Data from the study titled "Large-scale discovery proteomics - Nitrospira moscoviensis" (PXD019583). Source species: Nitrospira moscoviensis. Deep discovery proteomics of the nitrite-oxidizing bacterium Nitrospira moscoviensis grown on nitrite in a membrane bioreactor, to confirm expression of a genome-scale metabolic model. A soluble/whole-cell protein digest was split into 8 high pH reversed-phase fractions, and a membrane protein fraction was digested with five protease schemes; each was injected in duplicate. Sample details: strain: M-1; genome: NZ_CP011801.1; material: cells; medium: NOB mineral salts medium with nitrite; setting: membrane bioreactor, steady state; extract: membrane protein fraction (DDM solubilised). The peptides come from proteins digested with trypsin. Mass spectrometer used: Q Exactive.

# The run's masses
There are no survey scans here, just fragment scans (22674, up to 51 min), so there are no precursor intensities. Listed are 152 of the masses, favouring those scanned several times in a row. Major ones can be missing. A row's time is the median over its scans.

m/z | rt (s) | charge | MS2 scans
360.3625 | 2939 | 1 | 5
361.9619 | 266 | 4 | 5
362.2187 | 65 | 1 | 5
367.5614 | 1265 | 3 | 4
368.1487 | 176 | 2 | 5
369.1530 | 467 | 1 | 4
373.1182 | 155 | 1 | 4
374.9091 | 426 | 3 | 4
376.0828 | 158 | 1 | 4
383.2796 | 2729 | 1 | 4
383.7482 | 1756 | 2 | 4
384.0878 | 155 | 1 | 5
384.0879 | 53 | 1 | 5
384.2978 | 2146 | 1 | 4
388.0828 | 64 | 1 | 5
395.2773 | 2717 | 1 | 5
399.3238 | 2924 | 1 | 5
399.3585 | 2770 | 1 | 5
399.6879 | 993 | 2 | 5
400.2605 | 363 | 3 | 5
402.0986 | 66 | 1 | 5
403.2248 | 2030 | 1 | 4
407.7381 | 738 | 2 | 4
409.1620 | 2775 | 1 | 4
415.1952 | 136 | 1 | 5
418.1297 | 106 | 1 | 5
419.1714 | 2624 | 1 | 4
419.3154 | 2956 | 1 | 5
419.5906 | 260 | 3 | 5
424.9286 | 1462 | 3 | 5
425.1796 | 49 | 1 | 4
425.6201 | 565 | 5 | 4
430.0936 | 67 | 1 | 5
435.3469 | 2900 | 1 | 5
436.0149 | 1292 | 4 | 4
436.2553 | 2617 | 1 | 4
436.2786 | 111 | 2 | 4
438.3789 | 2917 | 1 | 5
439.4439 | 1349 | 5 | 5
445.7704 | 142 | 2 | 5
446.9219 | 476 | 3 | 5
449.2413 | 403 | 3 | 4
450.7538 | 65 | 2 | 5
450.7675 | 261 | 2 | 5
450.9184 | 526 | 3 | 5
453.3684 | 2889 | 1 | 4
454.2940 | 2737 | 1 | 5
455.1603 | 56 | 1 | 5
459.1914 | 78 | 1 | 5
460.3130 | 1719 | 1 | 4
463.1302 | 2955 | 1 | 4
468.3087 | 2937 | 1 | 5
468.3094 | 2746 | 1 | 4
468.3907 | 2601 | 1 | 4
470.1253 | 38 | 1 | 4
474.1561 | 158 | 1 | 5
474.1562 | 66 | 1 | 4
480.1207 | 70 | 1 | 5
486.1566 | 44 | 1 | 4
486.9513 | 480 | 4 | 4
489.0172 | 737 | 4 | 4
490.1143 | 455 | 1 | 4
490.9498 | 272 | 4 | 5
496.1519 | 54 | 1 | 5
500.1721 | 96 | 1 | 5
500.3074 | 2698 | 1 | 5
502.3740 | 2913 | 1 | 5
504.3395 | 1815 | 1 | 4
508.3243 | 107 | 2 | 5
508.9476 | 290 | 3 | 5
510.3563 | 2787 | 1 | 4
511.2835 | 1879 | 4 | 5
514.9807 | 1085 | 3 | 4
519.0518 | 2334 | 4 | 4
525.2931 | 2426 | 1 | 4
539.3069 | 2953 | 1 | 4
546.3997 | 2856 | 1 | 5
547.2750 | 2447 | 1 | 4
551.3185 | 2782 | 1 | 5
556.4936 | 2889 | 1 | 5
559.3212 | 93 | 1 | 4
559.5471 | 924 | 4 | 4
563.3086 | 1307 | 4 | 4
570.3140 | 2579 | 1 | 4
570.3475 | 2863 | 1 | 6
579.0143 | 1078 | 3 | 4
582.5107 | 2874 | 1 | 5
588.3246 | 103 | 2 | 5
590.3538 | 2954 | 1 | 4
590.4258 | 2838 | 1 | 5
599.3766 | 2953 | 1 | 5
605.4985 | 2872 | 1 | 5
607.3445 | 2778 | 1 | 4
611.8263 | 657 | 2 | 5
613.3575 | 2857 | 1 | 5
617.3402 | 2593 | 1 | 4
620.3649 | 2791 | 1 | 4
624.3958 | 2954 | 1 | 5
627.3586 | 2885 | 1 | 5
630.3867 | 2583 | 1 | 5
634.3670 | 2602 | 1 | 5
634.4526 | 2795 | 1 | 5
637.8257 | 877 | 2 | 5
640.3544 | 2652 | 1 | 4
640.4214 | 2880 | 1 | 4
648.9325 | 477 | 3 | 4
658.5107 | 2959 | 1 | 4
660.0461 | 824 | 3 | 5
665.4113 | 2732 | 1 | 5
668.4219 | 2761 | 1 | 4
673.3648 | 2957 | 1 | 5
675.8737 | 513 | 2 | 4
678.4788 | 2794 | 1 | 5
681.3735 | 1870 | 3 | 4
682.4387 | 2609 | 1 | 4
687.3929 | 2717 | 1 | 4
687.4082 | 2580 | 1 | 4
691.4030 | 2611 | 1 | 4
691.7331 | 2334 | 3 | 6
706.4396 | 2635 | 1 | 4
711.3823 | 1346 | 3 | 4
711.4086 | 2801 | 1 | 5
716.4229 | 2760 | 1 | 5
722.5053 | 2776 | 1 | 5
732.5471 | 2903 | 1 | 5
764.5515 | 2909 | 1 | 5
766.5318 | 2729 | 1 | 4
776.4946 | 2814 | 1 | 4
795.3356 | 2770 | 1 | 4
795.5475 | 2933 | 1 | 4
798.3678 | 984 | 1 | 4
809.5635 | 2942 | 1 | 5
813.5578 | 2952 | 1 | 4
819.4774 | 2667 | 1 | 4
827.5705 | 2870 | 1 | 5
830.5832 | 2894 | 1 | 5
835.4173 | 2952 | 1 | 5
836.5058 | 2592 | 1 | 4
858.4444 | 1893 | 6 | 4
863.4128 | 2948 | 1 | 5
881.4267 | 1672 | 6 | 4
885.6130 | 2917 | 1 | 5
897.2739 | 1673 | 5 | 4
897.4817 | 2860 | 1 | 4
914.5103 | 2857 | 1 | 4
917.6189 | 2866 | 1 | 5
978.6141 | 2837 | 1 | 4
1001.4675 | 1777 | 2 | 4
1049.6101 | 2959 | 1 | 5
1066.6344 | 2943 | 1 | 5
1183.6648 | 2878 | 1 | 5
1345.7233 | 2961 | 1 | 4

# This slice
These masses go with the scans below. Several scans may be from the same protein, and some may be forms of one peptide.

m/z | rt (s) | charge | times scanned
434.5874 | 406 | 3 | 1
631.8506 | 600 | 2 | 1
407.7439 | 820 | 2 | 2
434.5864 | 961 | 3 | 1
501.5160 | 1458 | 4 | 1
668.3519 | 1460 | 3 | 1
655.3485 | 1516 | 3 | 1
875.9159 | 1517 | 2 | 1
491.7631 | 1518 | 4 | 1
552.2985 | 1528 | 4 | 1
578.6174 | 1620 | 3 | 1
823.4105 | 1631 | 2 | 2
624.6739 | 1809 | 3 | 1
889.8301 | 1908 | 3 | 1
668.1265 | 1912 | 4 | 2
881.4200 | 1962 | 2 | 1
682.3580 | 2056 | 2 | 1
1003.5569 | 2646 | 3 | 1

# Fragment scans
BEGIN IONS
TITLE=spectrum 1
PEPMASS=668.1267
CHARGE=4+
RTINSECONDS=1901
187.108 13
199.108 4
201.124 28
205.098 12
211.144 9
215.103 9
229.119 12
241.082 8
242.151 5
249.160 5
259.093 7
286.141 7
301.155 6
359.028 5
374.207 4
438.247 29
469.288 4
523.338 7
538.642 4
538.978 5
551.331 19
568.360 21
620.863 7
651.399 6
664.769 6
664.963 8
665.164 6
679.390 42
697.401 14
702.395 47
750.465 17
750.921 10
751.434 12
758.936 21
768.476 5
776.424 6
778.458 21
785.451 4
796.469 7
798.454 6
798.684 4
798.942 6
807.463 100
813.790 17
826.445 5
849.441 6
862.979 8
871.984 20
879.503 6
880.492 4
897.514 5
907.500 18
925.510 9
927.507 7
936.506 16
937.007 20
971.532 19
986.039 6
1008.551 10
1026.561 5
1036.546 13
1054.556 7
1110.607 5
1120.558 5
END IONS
Candidates, best first:
1. EVARIQVEEPIYIRPAERVTWL at M+2 0.90
Source protein: Putative Nitrite oxidoreductase, beta subunit (NITMOv2_4533, A0A0K2GJX9)
Matched peaks: a2 201.12, internal PI 211.14, b2 229.12, internal EE-18 241.08, internal IQ 242.15, internal EE 259.09, internal PIY 374.21, b4-18 438.25, internal ARIQ 469.29, y13^3 538.64, y13^3 isotope 538.98, b5-18 551.33, y10^2 620.86, b6-18 679.39, b6 697.40, y11^2 702.40, y12^2 758.94, a7 768.48, b7-18 778.46, b7 796.47, y13-18^2 798.45, y13-17^2 798.94, y13^2 807.46, y20^3 813.79, y14-18^2 862.98, y14^2 871.98, a8 897.51, b8-18 907.50, b8 925.51, y15-18^2 927.51, y15^2 936.51, y15^2 isotope 937.01, y8 971.53, y16^2 986.04, a9 1026.56, b9-18 1036.55, b9 1054.56, y9-17 1110.61

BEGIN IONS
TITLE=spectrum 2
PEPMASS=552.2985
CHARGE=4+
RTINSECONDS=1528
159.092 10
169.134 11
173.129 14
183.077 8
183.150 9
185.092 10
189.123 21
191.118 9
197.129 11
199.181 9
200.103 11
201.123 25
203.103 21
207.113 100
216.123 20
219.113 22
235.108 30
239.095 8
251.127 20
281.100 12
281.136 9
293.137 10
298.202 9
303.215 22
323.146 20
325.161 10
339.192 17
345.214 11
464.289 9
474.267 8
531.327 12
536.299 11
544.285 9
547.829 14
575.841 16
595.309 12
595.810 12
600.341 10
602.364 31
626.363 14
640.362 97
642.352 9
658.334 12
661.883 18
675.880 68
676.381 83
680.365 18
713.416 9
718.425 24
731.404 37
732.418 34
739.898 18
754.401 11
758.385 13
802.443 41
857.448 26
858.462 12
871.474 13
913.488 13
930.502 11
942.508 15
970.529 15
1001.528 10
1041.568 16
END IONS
Candidates, best first:
1. AYVTQVRDSALAQAEALDRK at M+1 0.90
Source protein: Glutamyl-tRNA(Gln) amidotransferase subunit A (gatA, A0A0K2GG32)
Matched peaks: a2 207.11, b2 235.11, y2 303.22, y4 531.33, y5 602.36, y6 731.40, y7 802.44, y8 930.50

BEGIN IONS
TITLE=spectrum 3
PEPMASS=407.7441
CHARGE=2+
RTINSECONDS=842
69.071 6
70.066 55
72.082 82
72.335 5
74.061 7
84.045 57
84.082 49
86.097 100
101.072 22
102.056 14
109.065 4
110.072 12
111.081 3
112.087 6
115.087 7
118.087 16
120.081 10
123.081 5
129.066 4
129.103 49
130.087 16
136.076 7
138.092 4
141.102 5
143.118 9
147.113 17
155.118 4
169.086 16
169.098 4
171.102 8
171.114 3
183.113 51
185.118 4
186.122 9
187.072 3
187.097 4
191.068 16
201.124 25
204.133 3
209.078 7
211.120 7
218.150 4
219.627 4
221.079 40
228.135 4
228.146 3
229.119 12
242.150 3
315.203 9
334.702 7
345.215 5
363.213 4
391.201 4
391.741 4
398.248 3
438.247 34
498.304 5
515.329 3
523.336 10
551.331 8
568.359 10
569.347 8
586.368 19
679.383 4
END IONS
Candidates, best first:
1. EVARIQV 0.45
Source protein: Putative Nitrite oxidoreductase, beta subunit (NITMOv2_4533, A0A0K2GJX9), if the peptide is right
Matched peaks: immonium V 72.08, immonium E-18 84.05, immonium L/I 86.10, immonium Q 101.07, a1 102.06, immonium R-17 112.09, y1 118.09, a2 201.12, b4-18^2 219.63, y2-18 228.14, b2 229.12, b4-18 438.25, y4-17 498.30, y4 515.33, b5-18 551.33, b5 569.35, y5 586.37, b6-18 679.38

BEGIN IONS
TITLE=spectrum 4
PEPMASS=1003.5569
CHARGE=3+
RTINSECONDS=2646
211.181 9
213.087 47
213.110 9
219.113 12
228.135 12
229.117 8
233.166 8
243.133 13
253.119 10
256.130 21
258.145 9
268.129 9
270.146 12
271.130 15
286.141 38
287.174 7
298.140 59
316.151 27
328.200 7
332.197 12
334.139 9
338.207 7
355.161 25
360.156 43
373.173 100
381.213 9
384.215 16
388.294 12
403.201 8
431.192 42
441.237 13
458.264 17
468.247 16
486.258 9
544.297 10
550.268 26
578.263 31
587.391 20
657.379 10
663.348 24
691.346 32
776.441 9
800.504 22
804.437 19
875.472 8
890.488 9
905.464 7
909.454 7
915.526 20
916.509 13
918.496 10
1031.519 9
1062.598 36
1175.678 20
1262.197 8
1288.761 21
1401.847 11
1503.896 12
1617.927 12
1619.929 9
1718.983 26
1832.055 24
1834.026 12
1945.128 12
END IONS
Candidates, best first:
1. DSLGLPDFAFLLTDTLLIFDNVAQKIK at M+1 0.99
Source protein: Anthranilate synthase component 1 (trpE, A0A0K2GCN8)
Matched peaks: internal PD 213.09, internal FA 219.11, internal SLG 258.15, b3-18 298.14, b3 316.15, internal AQK 328.20, internal AFL 332.20, internal DFA 334.14, b4-18 355.16, internal PDF 360.16, b4 373.17, y3 388.29, internal PDFA 431.19, y8^2 458.26, b5-18 468.25, b5 486.26, internal PDFAF 578.26, y5 587.39, internal PDFAFL 691.35, y7 800.50, y8 915.53, y9 1062.60, y10 1175.68, y11 1288.76, y12 1401.85, y14 1617.93, y15 1718.98, y16 1832.06, y17 1945.13

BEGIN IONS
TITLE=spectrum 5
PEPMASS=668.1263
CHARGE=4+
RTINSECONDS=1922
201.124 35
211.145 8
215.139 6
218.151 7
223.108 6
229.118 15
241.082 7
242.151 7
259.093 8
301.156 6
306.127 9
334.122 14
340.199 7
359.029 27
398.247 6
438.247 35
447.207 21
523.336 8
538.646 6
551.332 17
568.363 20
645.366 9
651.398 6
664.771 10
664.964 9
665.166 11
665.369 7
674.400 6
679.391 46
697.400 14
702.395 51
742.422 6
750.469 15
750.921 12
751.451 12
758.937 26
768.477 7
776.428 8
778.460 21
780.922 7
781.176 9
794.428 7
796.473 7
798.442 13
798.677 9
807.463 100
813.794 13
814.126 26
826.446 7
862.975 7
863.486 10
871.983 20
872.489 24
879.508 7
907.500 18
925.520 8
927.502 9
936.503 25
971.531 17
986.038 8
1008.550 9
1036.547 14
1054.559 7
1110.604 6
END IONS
Candidates, best first:
1. EVARIQVEEPIYIRPAERVTWL at M+2 0.90
Source protein: Putative Nitrite oxidoreductase, beta subunit (NITMOv2_4533, A0A0K2GJX9)
Matched peaks: a2 201.12, internal PI 211.15, b2 229.12, internal EE-18 241.08, internal IQ 242.15, internal EE 259.09, b6-18^2 340.20, b4-18 438.25, y13^3 538.65, b5-18 551.33, b17^3 665.37, y5 674.40, b6-18 679.39, b6 697.40, y11^2 702.40, y12^2 758.94, a7 768.48, b7-18 778.46, b7 796.47, y13^2 807.46, y20^3 813.79, y20^3 isotope 814.13, y14-18^2 862.98, y14-17^2 863.49, y14^2 871.98, y14^2 isotope 872.49, b8-18 907.50, b8 925.52, y15-18^2 927.50, y15^2 936.50, y8 971.53, y16^2 986.04, b9-18 1036.55, b9 1054.56, y9-17 1110.60

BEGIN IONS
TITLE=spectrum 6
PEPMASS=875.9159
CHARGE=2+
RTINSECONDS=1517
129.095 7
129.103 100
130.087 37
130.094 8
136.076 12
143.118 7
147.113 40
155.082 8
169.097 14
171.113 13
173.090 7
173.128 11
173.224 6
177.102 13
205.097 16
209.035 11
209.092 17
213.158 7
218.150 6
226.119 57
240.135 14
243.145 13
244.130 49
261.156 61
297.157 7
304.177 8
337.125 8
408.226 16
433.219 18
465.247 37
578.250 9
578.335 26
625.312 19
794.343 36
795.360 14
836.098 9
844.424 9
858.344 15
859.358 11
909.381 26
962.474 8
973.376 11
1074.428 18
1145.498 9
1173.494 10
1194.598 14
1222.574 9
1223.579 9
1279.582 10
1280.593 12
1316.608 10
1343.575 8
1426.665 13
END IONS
Candidates, best first:
1. RFEM[Oxidation]YN[Deamidated]DTVLGFNK 0.98
Source protein: Putative Nitrite oxidoreductase, beta subunit (NITMOv2_4533, A0A0K2GJX9)
Matched peaks: y1-18 129.10, y1-17 130.09, immonium Y 136.08, internal LG-28 143.12, y1 147.11, internal LG 171.11, internal GF-28 177.10, internal GF 205.10, internal VL 213.16, y2-18 243.15, y2-17 244.13, y2 261.16, b2 304.18, y3 408.23, b3 433.22, y4 465.25, b9-18^2 578.25, y5 578.34, b13-17^2 794.34, b6 858.34, b7-64 909.38, b7 973.38, b8 1074.43, a9 1145.50, b9 1173.49, b10-64 1222.57, b10-64 isotope 1223.58, b11 1343.58, b12-64 1426.67

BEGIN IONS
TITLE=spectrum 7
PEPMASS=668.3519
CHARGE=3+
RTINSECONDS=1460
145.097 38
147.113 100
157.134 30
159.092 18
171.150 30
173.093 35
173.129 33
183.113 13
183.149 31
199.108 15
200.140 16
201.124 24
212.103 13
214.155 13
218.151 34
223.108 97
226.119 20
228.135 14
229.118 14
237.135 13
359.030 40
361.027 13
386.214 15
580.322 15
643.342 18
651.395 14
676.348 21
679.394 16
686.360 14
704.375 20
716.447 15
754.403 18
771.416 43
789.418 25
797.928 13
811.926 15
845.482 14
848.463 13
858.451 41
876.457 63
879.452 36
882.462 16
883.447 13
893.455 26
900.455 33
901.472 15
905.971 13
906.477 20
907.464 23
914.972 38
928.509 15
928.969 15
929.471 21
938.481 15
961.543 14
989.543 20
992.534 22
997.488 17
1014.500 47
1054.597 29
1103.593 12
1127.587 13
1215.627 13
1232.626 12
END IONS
Candidates, best first:
1. ATPRYSLSLNEFRSYAK 0.99
Source protein: Anthranilate synthase component 1 (trpE, A0A0K2GCN8)
Matched peaks: a2 145.10, y1 147.11, b2 173.09, internal TP 199.11, y2-18 200.14, y2-17 201.12, y2 218.15, internal LN 228.14, y6^2 386.21, b6 676.35, internal PRYSLS 704.38, y6 771.42, b7 789.42, b14^2 811.93, a8 848.46, b8-18 858.45, b8 876.46, b15^2 893.46, y7 900.46, y15-17^2 907.46, b16^2 928.97, b16^2 isotope 929.47, a9 961.54, b9 989.54, y8-17 997.49, y8 1014.50, b10 1103.59, y9 1127.59, b11 1232.63

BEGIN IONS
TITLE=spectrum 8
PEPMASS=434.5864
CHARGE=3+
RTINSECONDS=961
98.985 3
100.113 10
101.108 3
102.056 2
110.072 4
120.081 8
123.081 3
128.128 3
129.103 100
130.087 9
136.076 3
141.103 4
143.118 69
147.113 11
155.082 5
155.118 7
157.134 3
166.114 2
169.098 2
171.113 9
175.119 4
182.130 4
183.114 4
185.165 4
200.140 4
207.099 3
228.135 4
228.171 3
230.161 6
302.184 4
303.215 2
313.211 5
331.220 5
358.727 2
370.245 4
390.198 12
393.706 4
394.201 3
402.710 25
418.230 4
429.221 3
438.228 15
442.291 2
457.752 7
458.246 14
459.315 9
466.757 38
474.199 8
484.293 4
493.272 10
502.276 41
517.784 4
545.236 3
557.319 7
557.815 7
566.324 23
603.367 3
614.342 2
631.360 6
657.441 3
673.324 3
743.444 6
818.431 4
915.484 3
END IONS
Candidates, best first: unidentified

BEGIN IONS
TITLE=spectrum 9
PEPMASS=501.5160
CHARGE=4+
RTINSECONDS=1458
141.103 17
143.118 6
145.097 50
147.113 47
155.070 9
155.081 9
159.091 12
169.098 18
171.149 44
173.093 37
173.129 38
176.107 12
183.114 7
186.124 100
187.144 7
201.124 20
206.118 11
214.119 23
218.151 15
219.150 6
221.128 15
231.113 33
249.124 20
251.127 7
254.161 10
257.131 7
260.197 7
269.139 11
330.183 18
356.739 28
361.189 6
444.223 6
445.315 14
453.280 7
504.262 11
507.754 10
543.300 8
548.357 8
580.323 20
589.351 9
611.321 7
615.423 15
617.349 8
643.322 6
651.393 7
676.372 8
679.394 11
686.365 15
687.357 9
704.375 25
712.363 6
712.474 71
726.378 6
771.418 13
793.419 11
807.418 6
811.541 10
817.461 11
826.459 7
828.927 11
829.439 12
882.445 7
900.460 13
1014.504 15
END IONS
Same neutral mass as scan 7, in a different charge state and at about the same time. Shared peaks include that scan's b2, y1, y2, y6, y7 and y8.
Candidates, best first:
1. ATPRYSLSLNEFRSYAK 0.90
Source protein: Anthranilate synthase component 1 (trpE, A0A0K2GCN8)
Matched peaks: a2 145.10, y1 147.11, b2-18 155.08, b2 173.09, y2-17 201.12, y2 218.15, internal PRYS 504.26, y8^2 507.75, internal PRYSLS 704.38, y6 771.42, y7-18 882.45, y7 900.46, y8 1014.50

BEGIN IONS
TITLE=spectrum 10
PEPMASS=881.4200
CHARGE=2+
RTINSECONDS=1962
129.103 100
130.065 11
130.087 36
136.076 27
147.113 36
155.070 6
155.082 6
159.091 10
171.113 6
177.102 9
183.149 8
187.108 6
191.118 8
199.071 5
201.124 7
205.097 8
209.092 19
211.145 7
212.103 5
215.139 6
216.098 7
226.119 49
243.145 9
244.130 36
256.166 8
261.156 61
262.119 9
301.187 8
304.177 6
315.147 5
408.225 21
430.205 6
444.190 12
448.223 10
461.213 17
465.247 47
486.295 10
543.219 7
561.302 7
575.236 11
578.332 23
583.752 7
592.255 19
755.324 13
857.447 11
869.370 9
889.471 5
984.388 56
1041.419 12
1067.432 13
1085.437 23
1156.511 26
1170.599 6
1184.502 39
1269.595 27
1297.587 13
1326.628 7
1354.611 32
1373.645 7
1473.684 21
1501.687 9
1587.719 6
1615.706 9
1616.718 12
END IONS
Relative to scan 6, the neutral mass is about 11.01 Da heavier. The peaks in common include that scan's y1, y2, y3, y4 and y5. Shifted by that mass: scan 6's b6 to 869.37, b7 to 984.39, b8 to 1085.44, b9 to 1184.50, b11 to 1354.61.
Candidates, best first:
1. [Formyl]-RFEMYNDTVLGFNK 0.60
Source protein: Putative Nitrite oxidoreductase, beta subunit (NITMOv2_4533, A0A0K2GJX9), if the peptide is right
Matched peaks: y1-18 129.10, y1-17 130.09, immonium Y 136.08, y1 147.11, internal LG 171.11, internal GF-28 177.10, internal TV 201.12, internal GF 205.10, y2-18 243.15, y2-17 244.13, y2 261.16, internal FN 262.12, a2 304.18, b2-17 315.15, y3 408.23, b3-17 444.19, y4-17 448.22, b3 461.21, y4 465.25, b8^2 543.22, y5-17 561.30, b4-17 575.24, y5 578.33, b9-18^2 583.75, b4 592.26, b5 755.32, b6 869.37, b7 984.39, b8-18 1067.43, b8 1085.44, a9 1156.51, y10 1170.60, b9 1184.50, a10 1269.60, b10 1297.59, b11 1354.61, a12 1473.68, b12 1501.69, a13 1587.72, b13 1615.71, b13 isotope 1616.72

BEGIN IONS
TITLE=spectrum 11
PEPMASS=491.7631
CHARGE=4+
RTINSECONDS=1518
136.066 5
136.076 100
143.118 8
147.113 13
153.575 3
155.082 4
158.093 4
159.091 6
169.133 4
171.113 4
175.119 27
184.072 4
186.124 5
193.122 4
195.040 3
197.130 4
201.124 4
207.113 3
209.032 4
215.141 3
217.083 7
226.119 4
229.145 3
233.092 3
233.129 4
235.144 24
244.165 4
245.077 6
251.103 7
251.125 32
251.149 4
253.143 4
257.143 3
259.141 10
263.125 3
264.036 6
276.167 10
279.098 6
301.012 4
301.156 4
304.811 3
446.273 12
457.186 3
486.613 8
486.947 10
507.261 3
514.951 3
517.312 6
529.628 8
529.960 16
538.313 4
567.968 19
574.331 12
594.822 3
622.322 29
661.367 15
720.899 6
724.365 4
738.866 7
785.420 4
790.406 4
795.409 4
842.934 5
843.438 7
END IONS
Candidates, best first:
1. VYDELRERLESGAGITR 0.99
Source protein: Transmembrane protein (NITMOv2_0427, A0A0K2G7D0)
Matched peaks: immonium Y 136.08, internal GI-28 143.12, y1-17 158.09, internal GI 171.11, y1 175.12, y3-18^2 186.12, internal IT-18 197.13, internal IT 215.14, internal ES 217.08, a2 235.14, internal DE 245.08, internal YD-28 251.10, y2-17 259.14, y2 276.17, internal YD 279.10, y4 446.27, y13^3 486.61, y13^3 isotope 486.95, y5 517.31, y14^3 529.63, y14^3 isotope 529.96, y15^3 567.97, y6 574.33, y11^2 594.82, y16^3 622.32, y7 661.37, y13-17^2 720.90, b12^2 724.37, y14-17^2 785.42, y8 790.41, y15-17^2 842.93, y15-17^2 isotope 843.44

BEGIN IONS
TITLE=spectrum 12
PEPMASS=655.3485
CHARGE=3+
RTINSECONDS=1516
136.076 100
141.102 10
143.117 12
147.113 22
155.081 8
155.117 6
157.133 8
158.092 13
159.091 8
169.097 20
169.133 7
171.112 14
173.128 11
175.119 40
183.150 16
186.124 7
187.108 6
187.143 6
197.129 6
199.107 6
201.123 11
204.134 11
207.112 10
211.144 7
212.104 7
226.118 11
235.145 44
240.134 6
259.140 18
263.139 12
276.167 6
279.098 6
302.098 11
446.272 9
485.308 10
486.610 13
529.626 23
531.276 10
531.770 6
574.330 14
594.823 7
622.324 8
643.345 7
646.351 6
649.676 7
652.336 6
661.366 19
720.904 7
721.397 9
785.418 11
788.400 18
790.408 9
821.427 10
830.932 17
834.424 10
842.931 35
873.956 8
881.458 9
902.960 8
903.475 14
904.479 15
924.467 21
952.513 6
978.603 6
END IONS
The same neutral mass as scan 11, in a different charge state and at about the same time. Shared peaks include that scan's y2, y4, y6, y7, y8, y11^2, y14^3 and y16^3.
Candidates, best first:
1. VYDELRERLESGAGITR 0.99
Source protein: Transmembrane protein (NITMOv2_0427, A0A0K2G7D0)
Matched peaks: immonium Y 136.08, internal GI-28 143.12, y1-17 158.09, internal GI 171.11, y1 175.12, y3-18^2 186.12, a2 235.15, y2-17 259.14, b2 263.14, y2 276.17, internal YD 279.10, y4 446.27, y14^3 529.63, b8^2 531.28, y6 574.33, y11^2 594.82, y16^3 622.32, y7-18 643.35, precursor-17^3 649.68, b10^2 652.34, y7 661.37, y13-17^2 720.90, y14-17^2 785.42, b14^2 788.40, y8 790.41, y15-17^2 842.93, y16-17^2 924.47

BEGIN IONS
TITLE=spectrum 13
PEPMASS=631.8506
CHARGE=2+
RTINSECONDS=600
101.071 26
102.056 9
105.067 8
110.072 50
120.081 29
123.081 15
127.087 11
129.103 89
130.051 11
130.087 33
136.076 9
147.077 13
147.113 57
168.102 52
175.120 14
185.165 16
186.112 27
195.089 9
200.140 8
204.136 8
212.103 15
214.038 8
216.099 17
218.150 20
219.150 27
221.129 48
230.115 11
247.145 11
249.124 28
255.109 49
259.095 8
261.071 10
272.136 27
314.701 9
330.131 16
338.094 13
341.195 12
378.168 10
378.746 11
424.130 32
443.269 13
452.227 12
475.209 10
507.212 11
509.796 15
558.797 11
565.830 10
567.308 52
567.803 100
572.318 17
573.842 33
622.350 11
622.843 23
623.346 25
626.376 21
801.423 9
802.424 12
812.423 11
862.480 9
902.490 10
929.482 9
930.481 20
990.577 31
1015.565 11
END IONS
Candidates, best first:
1. TFEELPSRRK 0.60
Source protein: Anthranilate synthase component 1 (trpE, A0A0K2GCN8), if the peptide is right
Matched peaks: immonium E 102.06, immonium F 120.08, y1-18 129.10, y1-17 130.09, y1 147.11, a2 221.13, b2 249.12, internal PSR 341.20, b3 378.17, y6^2 378.75, y7^2 443.27, b4 507.21, b9^2 558.80, y9-18^2 572.32, precursor-18^2 622.84, precursor-18^2 isotope 623.35, y5-17 626.38

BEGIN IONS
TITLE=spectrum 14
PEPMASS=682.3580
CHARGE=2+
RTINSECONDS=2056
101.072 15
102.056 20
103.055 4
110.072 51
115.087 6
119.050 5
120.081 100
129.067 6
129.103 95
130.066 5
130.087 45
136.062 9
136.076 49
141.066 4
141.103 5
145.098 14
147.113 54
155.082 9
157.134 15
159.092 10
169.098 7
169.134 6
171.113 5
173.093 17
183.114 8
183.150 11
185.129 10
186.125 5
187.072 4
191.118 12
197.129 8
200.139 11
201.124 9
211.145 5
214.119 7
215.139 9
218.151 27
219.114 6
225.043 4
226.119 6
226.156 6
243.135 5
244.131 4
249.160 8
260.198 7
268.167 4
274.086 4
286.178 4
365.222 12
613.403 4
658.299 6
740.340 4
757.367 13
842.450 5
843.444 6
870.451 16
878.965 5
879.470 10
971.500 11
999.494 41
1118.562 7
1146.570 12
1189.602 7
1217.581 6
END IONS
Candidates, best first: no confident match

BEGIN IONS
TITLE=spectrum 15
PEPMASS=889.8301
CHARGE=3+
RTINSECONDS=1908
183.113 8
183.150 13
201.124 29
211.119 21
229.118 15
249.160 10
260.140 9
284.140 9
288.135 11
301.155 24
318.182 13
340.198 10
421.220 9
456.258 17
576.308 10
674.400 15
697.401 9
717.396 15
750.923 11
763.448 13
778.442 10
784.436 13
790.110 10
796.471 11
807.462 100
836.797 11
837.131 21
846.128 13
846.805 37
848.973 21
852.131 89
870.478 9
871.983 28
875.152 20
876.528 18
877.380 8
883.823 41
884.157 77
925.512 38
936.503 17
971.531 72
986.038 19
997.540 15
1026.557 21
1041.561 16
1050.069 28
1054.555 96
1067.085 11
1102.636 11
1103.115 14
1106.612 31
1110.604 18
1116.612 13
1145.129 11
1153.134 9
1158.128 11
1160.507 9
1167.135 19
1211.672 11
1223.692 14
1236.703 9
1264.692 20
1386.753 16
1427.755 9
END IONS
Candidates, best first:
1. EVARIQVEEPIYIRPAERVTWL 0.99
Source protein: Putative Nitrite oxidoreductase, beta subunit (NITMOv2_4533, A0A0K2GJX9)
Matched peaks: a2 201.12, b2 229.12, internal TW-28 260.14, internal TW 288.14, y2 318.18, b6-18^2 340.20, b4 456.26, b10^2 576.31, y5 674.40, b6 697.40, y19^3 790.11, b7 796.47, y13^2 807.46, b14^2 848.97, y14^2 871.98, precursor-18^3 883.82, precursor-17^3 884.16, b8 925.51, y15^2 936.50, y8 971.53, y16^2 986.04, b17^2 997.54, a9 1026.56, y17-17^2 1041.56, y17^2 1050.07, b9 1054.56, b18-17^2 1067.09, y18^2 1106.61, y9-17 1110.60, b19-17^2 1116.61, b20-17^2 1167.14, y20-17^2 1211.67, y10-17 1223.69, a11 1236.70, b11 1264.69, y11-17 1386.75, b12 1427.76

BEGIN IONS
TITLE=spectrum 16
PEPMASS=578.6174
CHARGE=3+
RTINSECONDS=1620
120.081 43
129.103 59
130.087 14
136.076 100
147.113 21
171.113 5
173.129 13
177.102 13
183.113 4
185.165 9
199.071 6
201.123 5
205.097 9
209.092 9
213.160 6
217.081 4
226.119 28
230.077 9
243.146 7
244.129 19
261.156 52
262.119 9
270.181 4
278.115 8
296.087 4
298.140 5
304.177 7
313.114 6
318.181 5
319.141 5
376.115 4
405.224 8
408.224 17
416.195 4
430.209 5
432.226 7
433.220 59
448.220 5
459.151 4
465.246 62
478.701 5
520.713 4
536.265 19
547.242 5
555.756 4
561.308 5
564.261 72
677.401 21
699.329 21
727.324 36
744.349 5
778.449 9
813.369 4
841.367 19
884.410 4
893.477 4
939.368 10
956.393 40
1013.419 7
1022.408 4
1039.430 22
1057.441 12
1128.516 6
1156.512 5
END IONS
Against scan 6, the neutral mass is about 16.99 Da lighter. Shared peaks include scan 6's b2, b3, y1, y2, y3 and y4. Moved by the same mass: that scan's b6 to 841.37, b7 to 956.39, b8 to 1057.44, b9 to 1156.51.
Candidates, best first:
1. RFEMYNDTVLGFNK 0.99
Source protein: Putative Nitrite oxidoreductase, beta subunit (NITMOv2_4533, A0A0K2GJX9)
Matched peaks: immonium F 120.08, y1-18 129.10, y1-17 130.09, immonium Y 136.08, y1 147.11, internal LG 171.11, internal TV-28 173.13, internal GF-28 177.10, internal TV-18 183.11, internal VL-28 185.17, internal DT-18 199.07, internal TV 201.12, internal GF 205.10, internal VL 213.16, internal DT 217.08, internal ND 230.08, y2-18 243.15, y2-17 244.13, y2 261.16, internal FN 262.12, internal VLG 270.18, internal YN 278.12, b2 304.18, internal LGF 318.18, internal GFN 319.14, a3 405.22, y3 408.22, b3-17 416.20, internal LGFN 432.23, b3 433.22, y4-17 448.22, y4 465.25, b7^2 478.70, b8-17^2 520.71, a4 536.27, y5-17 561.31, b4 564.26, y6 677.40, a5 699.33, b5 727.32, y7 778.45, a6 813.37, b6 841.37, y8 893.48, b7-17 939.37, b7 956.39, b8-18 1039.43, b8 1057.44, a9 1128.52, b9 1156.51

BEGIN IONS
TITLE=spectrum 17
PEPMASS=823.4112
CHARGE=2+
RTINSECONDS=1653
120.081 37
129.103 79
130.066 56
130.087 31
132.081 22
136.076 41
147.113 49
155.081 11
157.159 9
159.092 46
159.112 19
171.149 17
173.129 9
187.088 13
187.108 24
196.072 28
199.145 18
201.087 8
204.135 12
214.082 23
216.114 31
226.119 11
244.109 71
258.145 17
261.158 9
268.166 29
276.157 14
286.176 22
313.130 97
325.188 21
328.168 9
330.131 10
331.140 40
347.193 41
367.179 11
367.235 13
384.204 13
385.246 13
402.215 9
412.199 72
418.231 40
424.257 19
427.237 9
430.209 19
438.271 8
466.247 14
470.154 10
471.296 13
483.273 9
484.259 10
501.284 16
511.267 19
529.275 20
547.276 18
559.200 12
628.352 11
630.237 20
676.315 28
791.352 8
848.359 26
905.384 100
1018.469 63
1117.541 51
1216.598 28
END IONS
Candidates, best first:
1. GWSVVVIGGDEEAAEK 0.99
Source protein: precorrin-2 dehydrogenase (NITMOv2_1745, A0A0K2GB39)
Matched peaks: y1-18 129.10, y1-17 130.09, y1 147.11, immonium W 159.09, internal SV-28 159.11, internal VV-28 171.15, internal SV 187.11, internal VV 199.15, internal EA 201.09, a2 216.11, b2 244.11, y2-18 258.15, internal SVV-18 268.17, y2 276.16, internal SVV 286.18, b3-18 313.13, internal EEA 330.13, b3 331.14, y3 347.19, internal SVVV 385.25, a4 402.22, b4-18 412.20, y4 418.23, b4 430.21, a5 501.28, b5-18 511.27, b5 529.28, y5 547.28, b6 628.35, y6 676.32, y7 791.35, y8 848.36, y9 905.38, y10 1018.47, y11 1117.54, y12 1216.60

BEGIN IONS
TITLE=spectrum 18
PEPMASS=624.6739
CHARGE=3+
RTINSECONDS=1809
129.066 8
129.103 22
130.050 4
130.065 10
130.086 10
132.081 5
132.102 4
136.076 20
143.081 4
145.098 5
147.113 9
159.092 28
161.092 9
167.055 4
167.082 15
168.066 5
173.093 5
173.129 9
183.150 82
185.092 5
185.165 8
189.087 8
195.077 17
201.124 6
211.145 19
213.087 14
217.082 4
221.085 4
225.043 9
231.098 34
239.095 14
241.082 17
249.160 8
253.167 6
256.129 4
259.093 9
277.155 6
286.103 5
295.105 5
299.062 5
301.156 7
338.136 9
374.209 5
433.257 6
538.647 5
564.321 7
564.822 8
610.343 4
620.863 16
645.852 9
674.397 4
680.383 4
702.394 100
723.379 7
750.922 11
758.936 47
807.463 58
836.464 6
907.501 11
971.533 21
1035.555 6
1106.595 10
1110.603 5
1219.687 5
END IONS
Against scan 15, this peptide measures about 795.47 Da lighter. Recurring here: scan 15's y5, y8 and y13^2. Moved by the same mass: that scan's b9 to 259.09 (b2 here).
Candidates, best first:
1. EEPIYIRPAERVTWL 0.99
Source protein: Putative Nitrite oxidoreductase, beta subunit (NITMOv2_4533, A0A0K2GJX9)
Matched peaks: y1 132.10, immonium Y 136.08, immonium W 159.09, internal VT-28 173.13, internal PI-28 183.15, internal VT 201.12, internal PI 211.15, a2 231.10, b2-18 241.08, internal IY-28 249.16, b2 259.09, internal IY 277.16, b3-18 338.14, internal PIY 374.21, internal YIR 433.26, y13^3 538.65, y9^2 564.32, y9^2 isotope 564.82, y10^2 620.86, y5 674.40, y11^2 702.39, y12^2 758.94, y13^2 807.46, y8 971.53, y9-17 1110.60

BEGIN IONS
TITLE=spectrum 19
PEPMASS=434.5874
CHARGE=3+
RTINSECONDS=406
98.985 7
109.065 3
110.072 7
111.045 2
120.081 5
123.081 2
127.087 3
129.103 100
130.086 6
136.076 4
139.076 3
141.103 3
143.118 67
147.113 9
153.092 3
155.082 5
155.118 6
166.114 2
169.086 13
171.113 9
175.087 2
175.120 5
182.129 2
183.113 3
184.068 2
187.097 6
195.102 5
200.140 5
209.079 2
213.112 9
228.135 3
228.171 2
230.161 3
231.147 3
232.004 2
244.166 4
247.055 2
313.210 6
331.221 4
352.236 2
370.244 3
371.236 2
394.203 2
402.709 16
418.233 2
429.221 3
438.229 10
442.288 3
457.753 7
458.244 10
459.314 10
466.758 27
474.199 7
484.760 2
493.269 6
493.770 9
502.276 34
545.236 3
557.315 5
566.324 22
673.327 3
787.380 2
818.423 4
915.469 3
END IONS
Candidates, best first: unidentified

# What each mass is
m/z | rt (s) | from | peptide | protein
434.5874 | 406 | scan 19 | not assigned | -
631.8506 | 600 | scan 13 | TFEELPSRRK (uncertain) | trpE, if the peptide is right
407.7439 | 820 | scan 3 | EVARIQV (only a guess) | Putative Nitrite oxidoreductase, beta subunit (A0A0K2GJX9), if the peptide is right
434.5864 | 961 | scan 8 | not assigned | -
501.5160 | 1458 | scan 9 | ATPRYSLSLNEFRSYAK | trpE
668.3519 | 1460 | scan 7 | ATPRYSLSLNEFRSYAK | trpE
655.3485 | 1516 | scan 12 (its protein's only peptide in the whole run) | VYDELRERLESGAGITR | Transmembrane protein (A0A0K2G7D0) (rests on one peptide)
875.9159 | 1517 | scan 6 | RFEM[Oxidation]YN[Deamidated]DTVLGFNK | Putative Nitrite oxidoreductase, beta subunit (A0A0K2GJX9)
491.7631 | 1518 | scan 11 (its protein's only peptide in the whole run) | VYDELRERLESGAGITR | Transmembrane protein (A0A0K2G7D0) (rests on one peptide)
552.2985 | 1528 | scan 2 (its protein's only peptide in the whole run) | AYVTQVRDSALAQAEALDRK at M+1 | gatA (rests on one peptide)
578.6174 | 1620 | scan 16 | RFEMYNDTVLGFNK | Putative Nitrite oxidoreductase, beta subunit (A0A0K2GJX9)
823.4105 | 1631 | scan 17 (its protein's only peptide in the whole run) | GWSVVVIGGDEEAAEK | precorrin-2 dehydrogenase (A0A0K2GB39) (rests on one peptide)
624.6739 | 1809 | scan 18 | EEPIYIRPAERVTWL | Putative Nitrite oxidoreductase, beta subunit (A0A0K2GJX9)
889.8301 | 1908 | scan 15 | EVARIQVEEPIYIRPAERVTWL | Putative Nitrite oxidoreductase, beta subunit (A0A0K2GJX9)
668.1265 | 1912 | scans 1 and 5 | EVARIQVEEPIYIRPAERVTWL at M+2 | Putative Nitrite oxidoreductase, beta subunit (A0A0K2GJX9)
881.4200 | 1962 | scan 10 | [Formyl]-RFEMYNDTVLGFNK (uncertain) | Putative Nitrite oxidoreductase, beta subunit (A0A0K2GJX9), if the peptide is right
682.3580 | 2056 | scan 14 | not assigned | -
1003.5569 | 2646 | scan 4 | DSLGLPDFAFLLTDTLLIFDNVAQKIK at M+1 | trpE

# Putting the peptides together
- Scans 1, 5, 6, 15, 16 and 18: 3 peptides of Putative Nitrite oxidoreductase, beta subunit (NITMOv2_4533, A0A0K2GJX9). These scans cover residues 391-404 and 408-429 of its 429 residues. Scans 3 and 10 may belong here too.
- Scans 4, 7 and 9: 2 peptides of Anthranilate synthase component 1 (trpE, A0A0K2GCN8). These scans cover residues 2-18 and 146-172 of its 498 residues. Scan 13 may belong here too.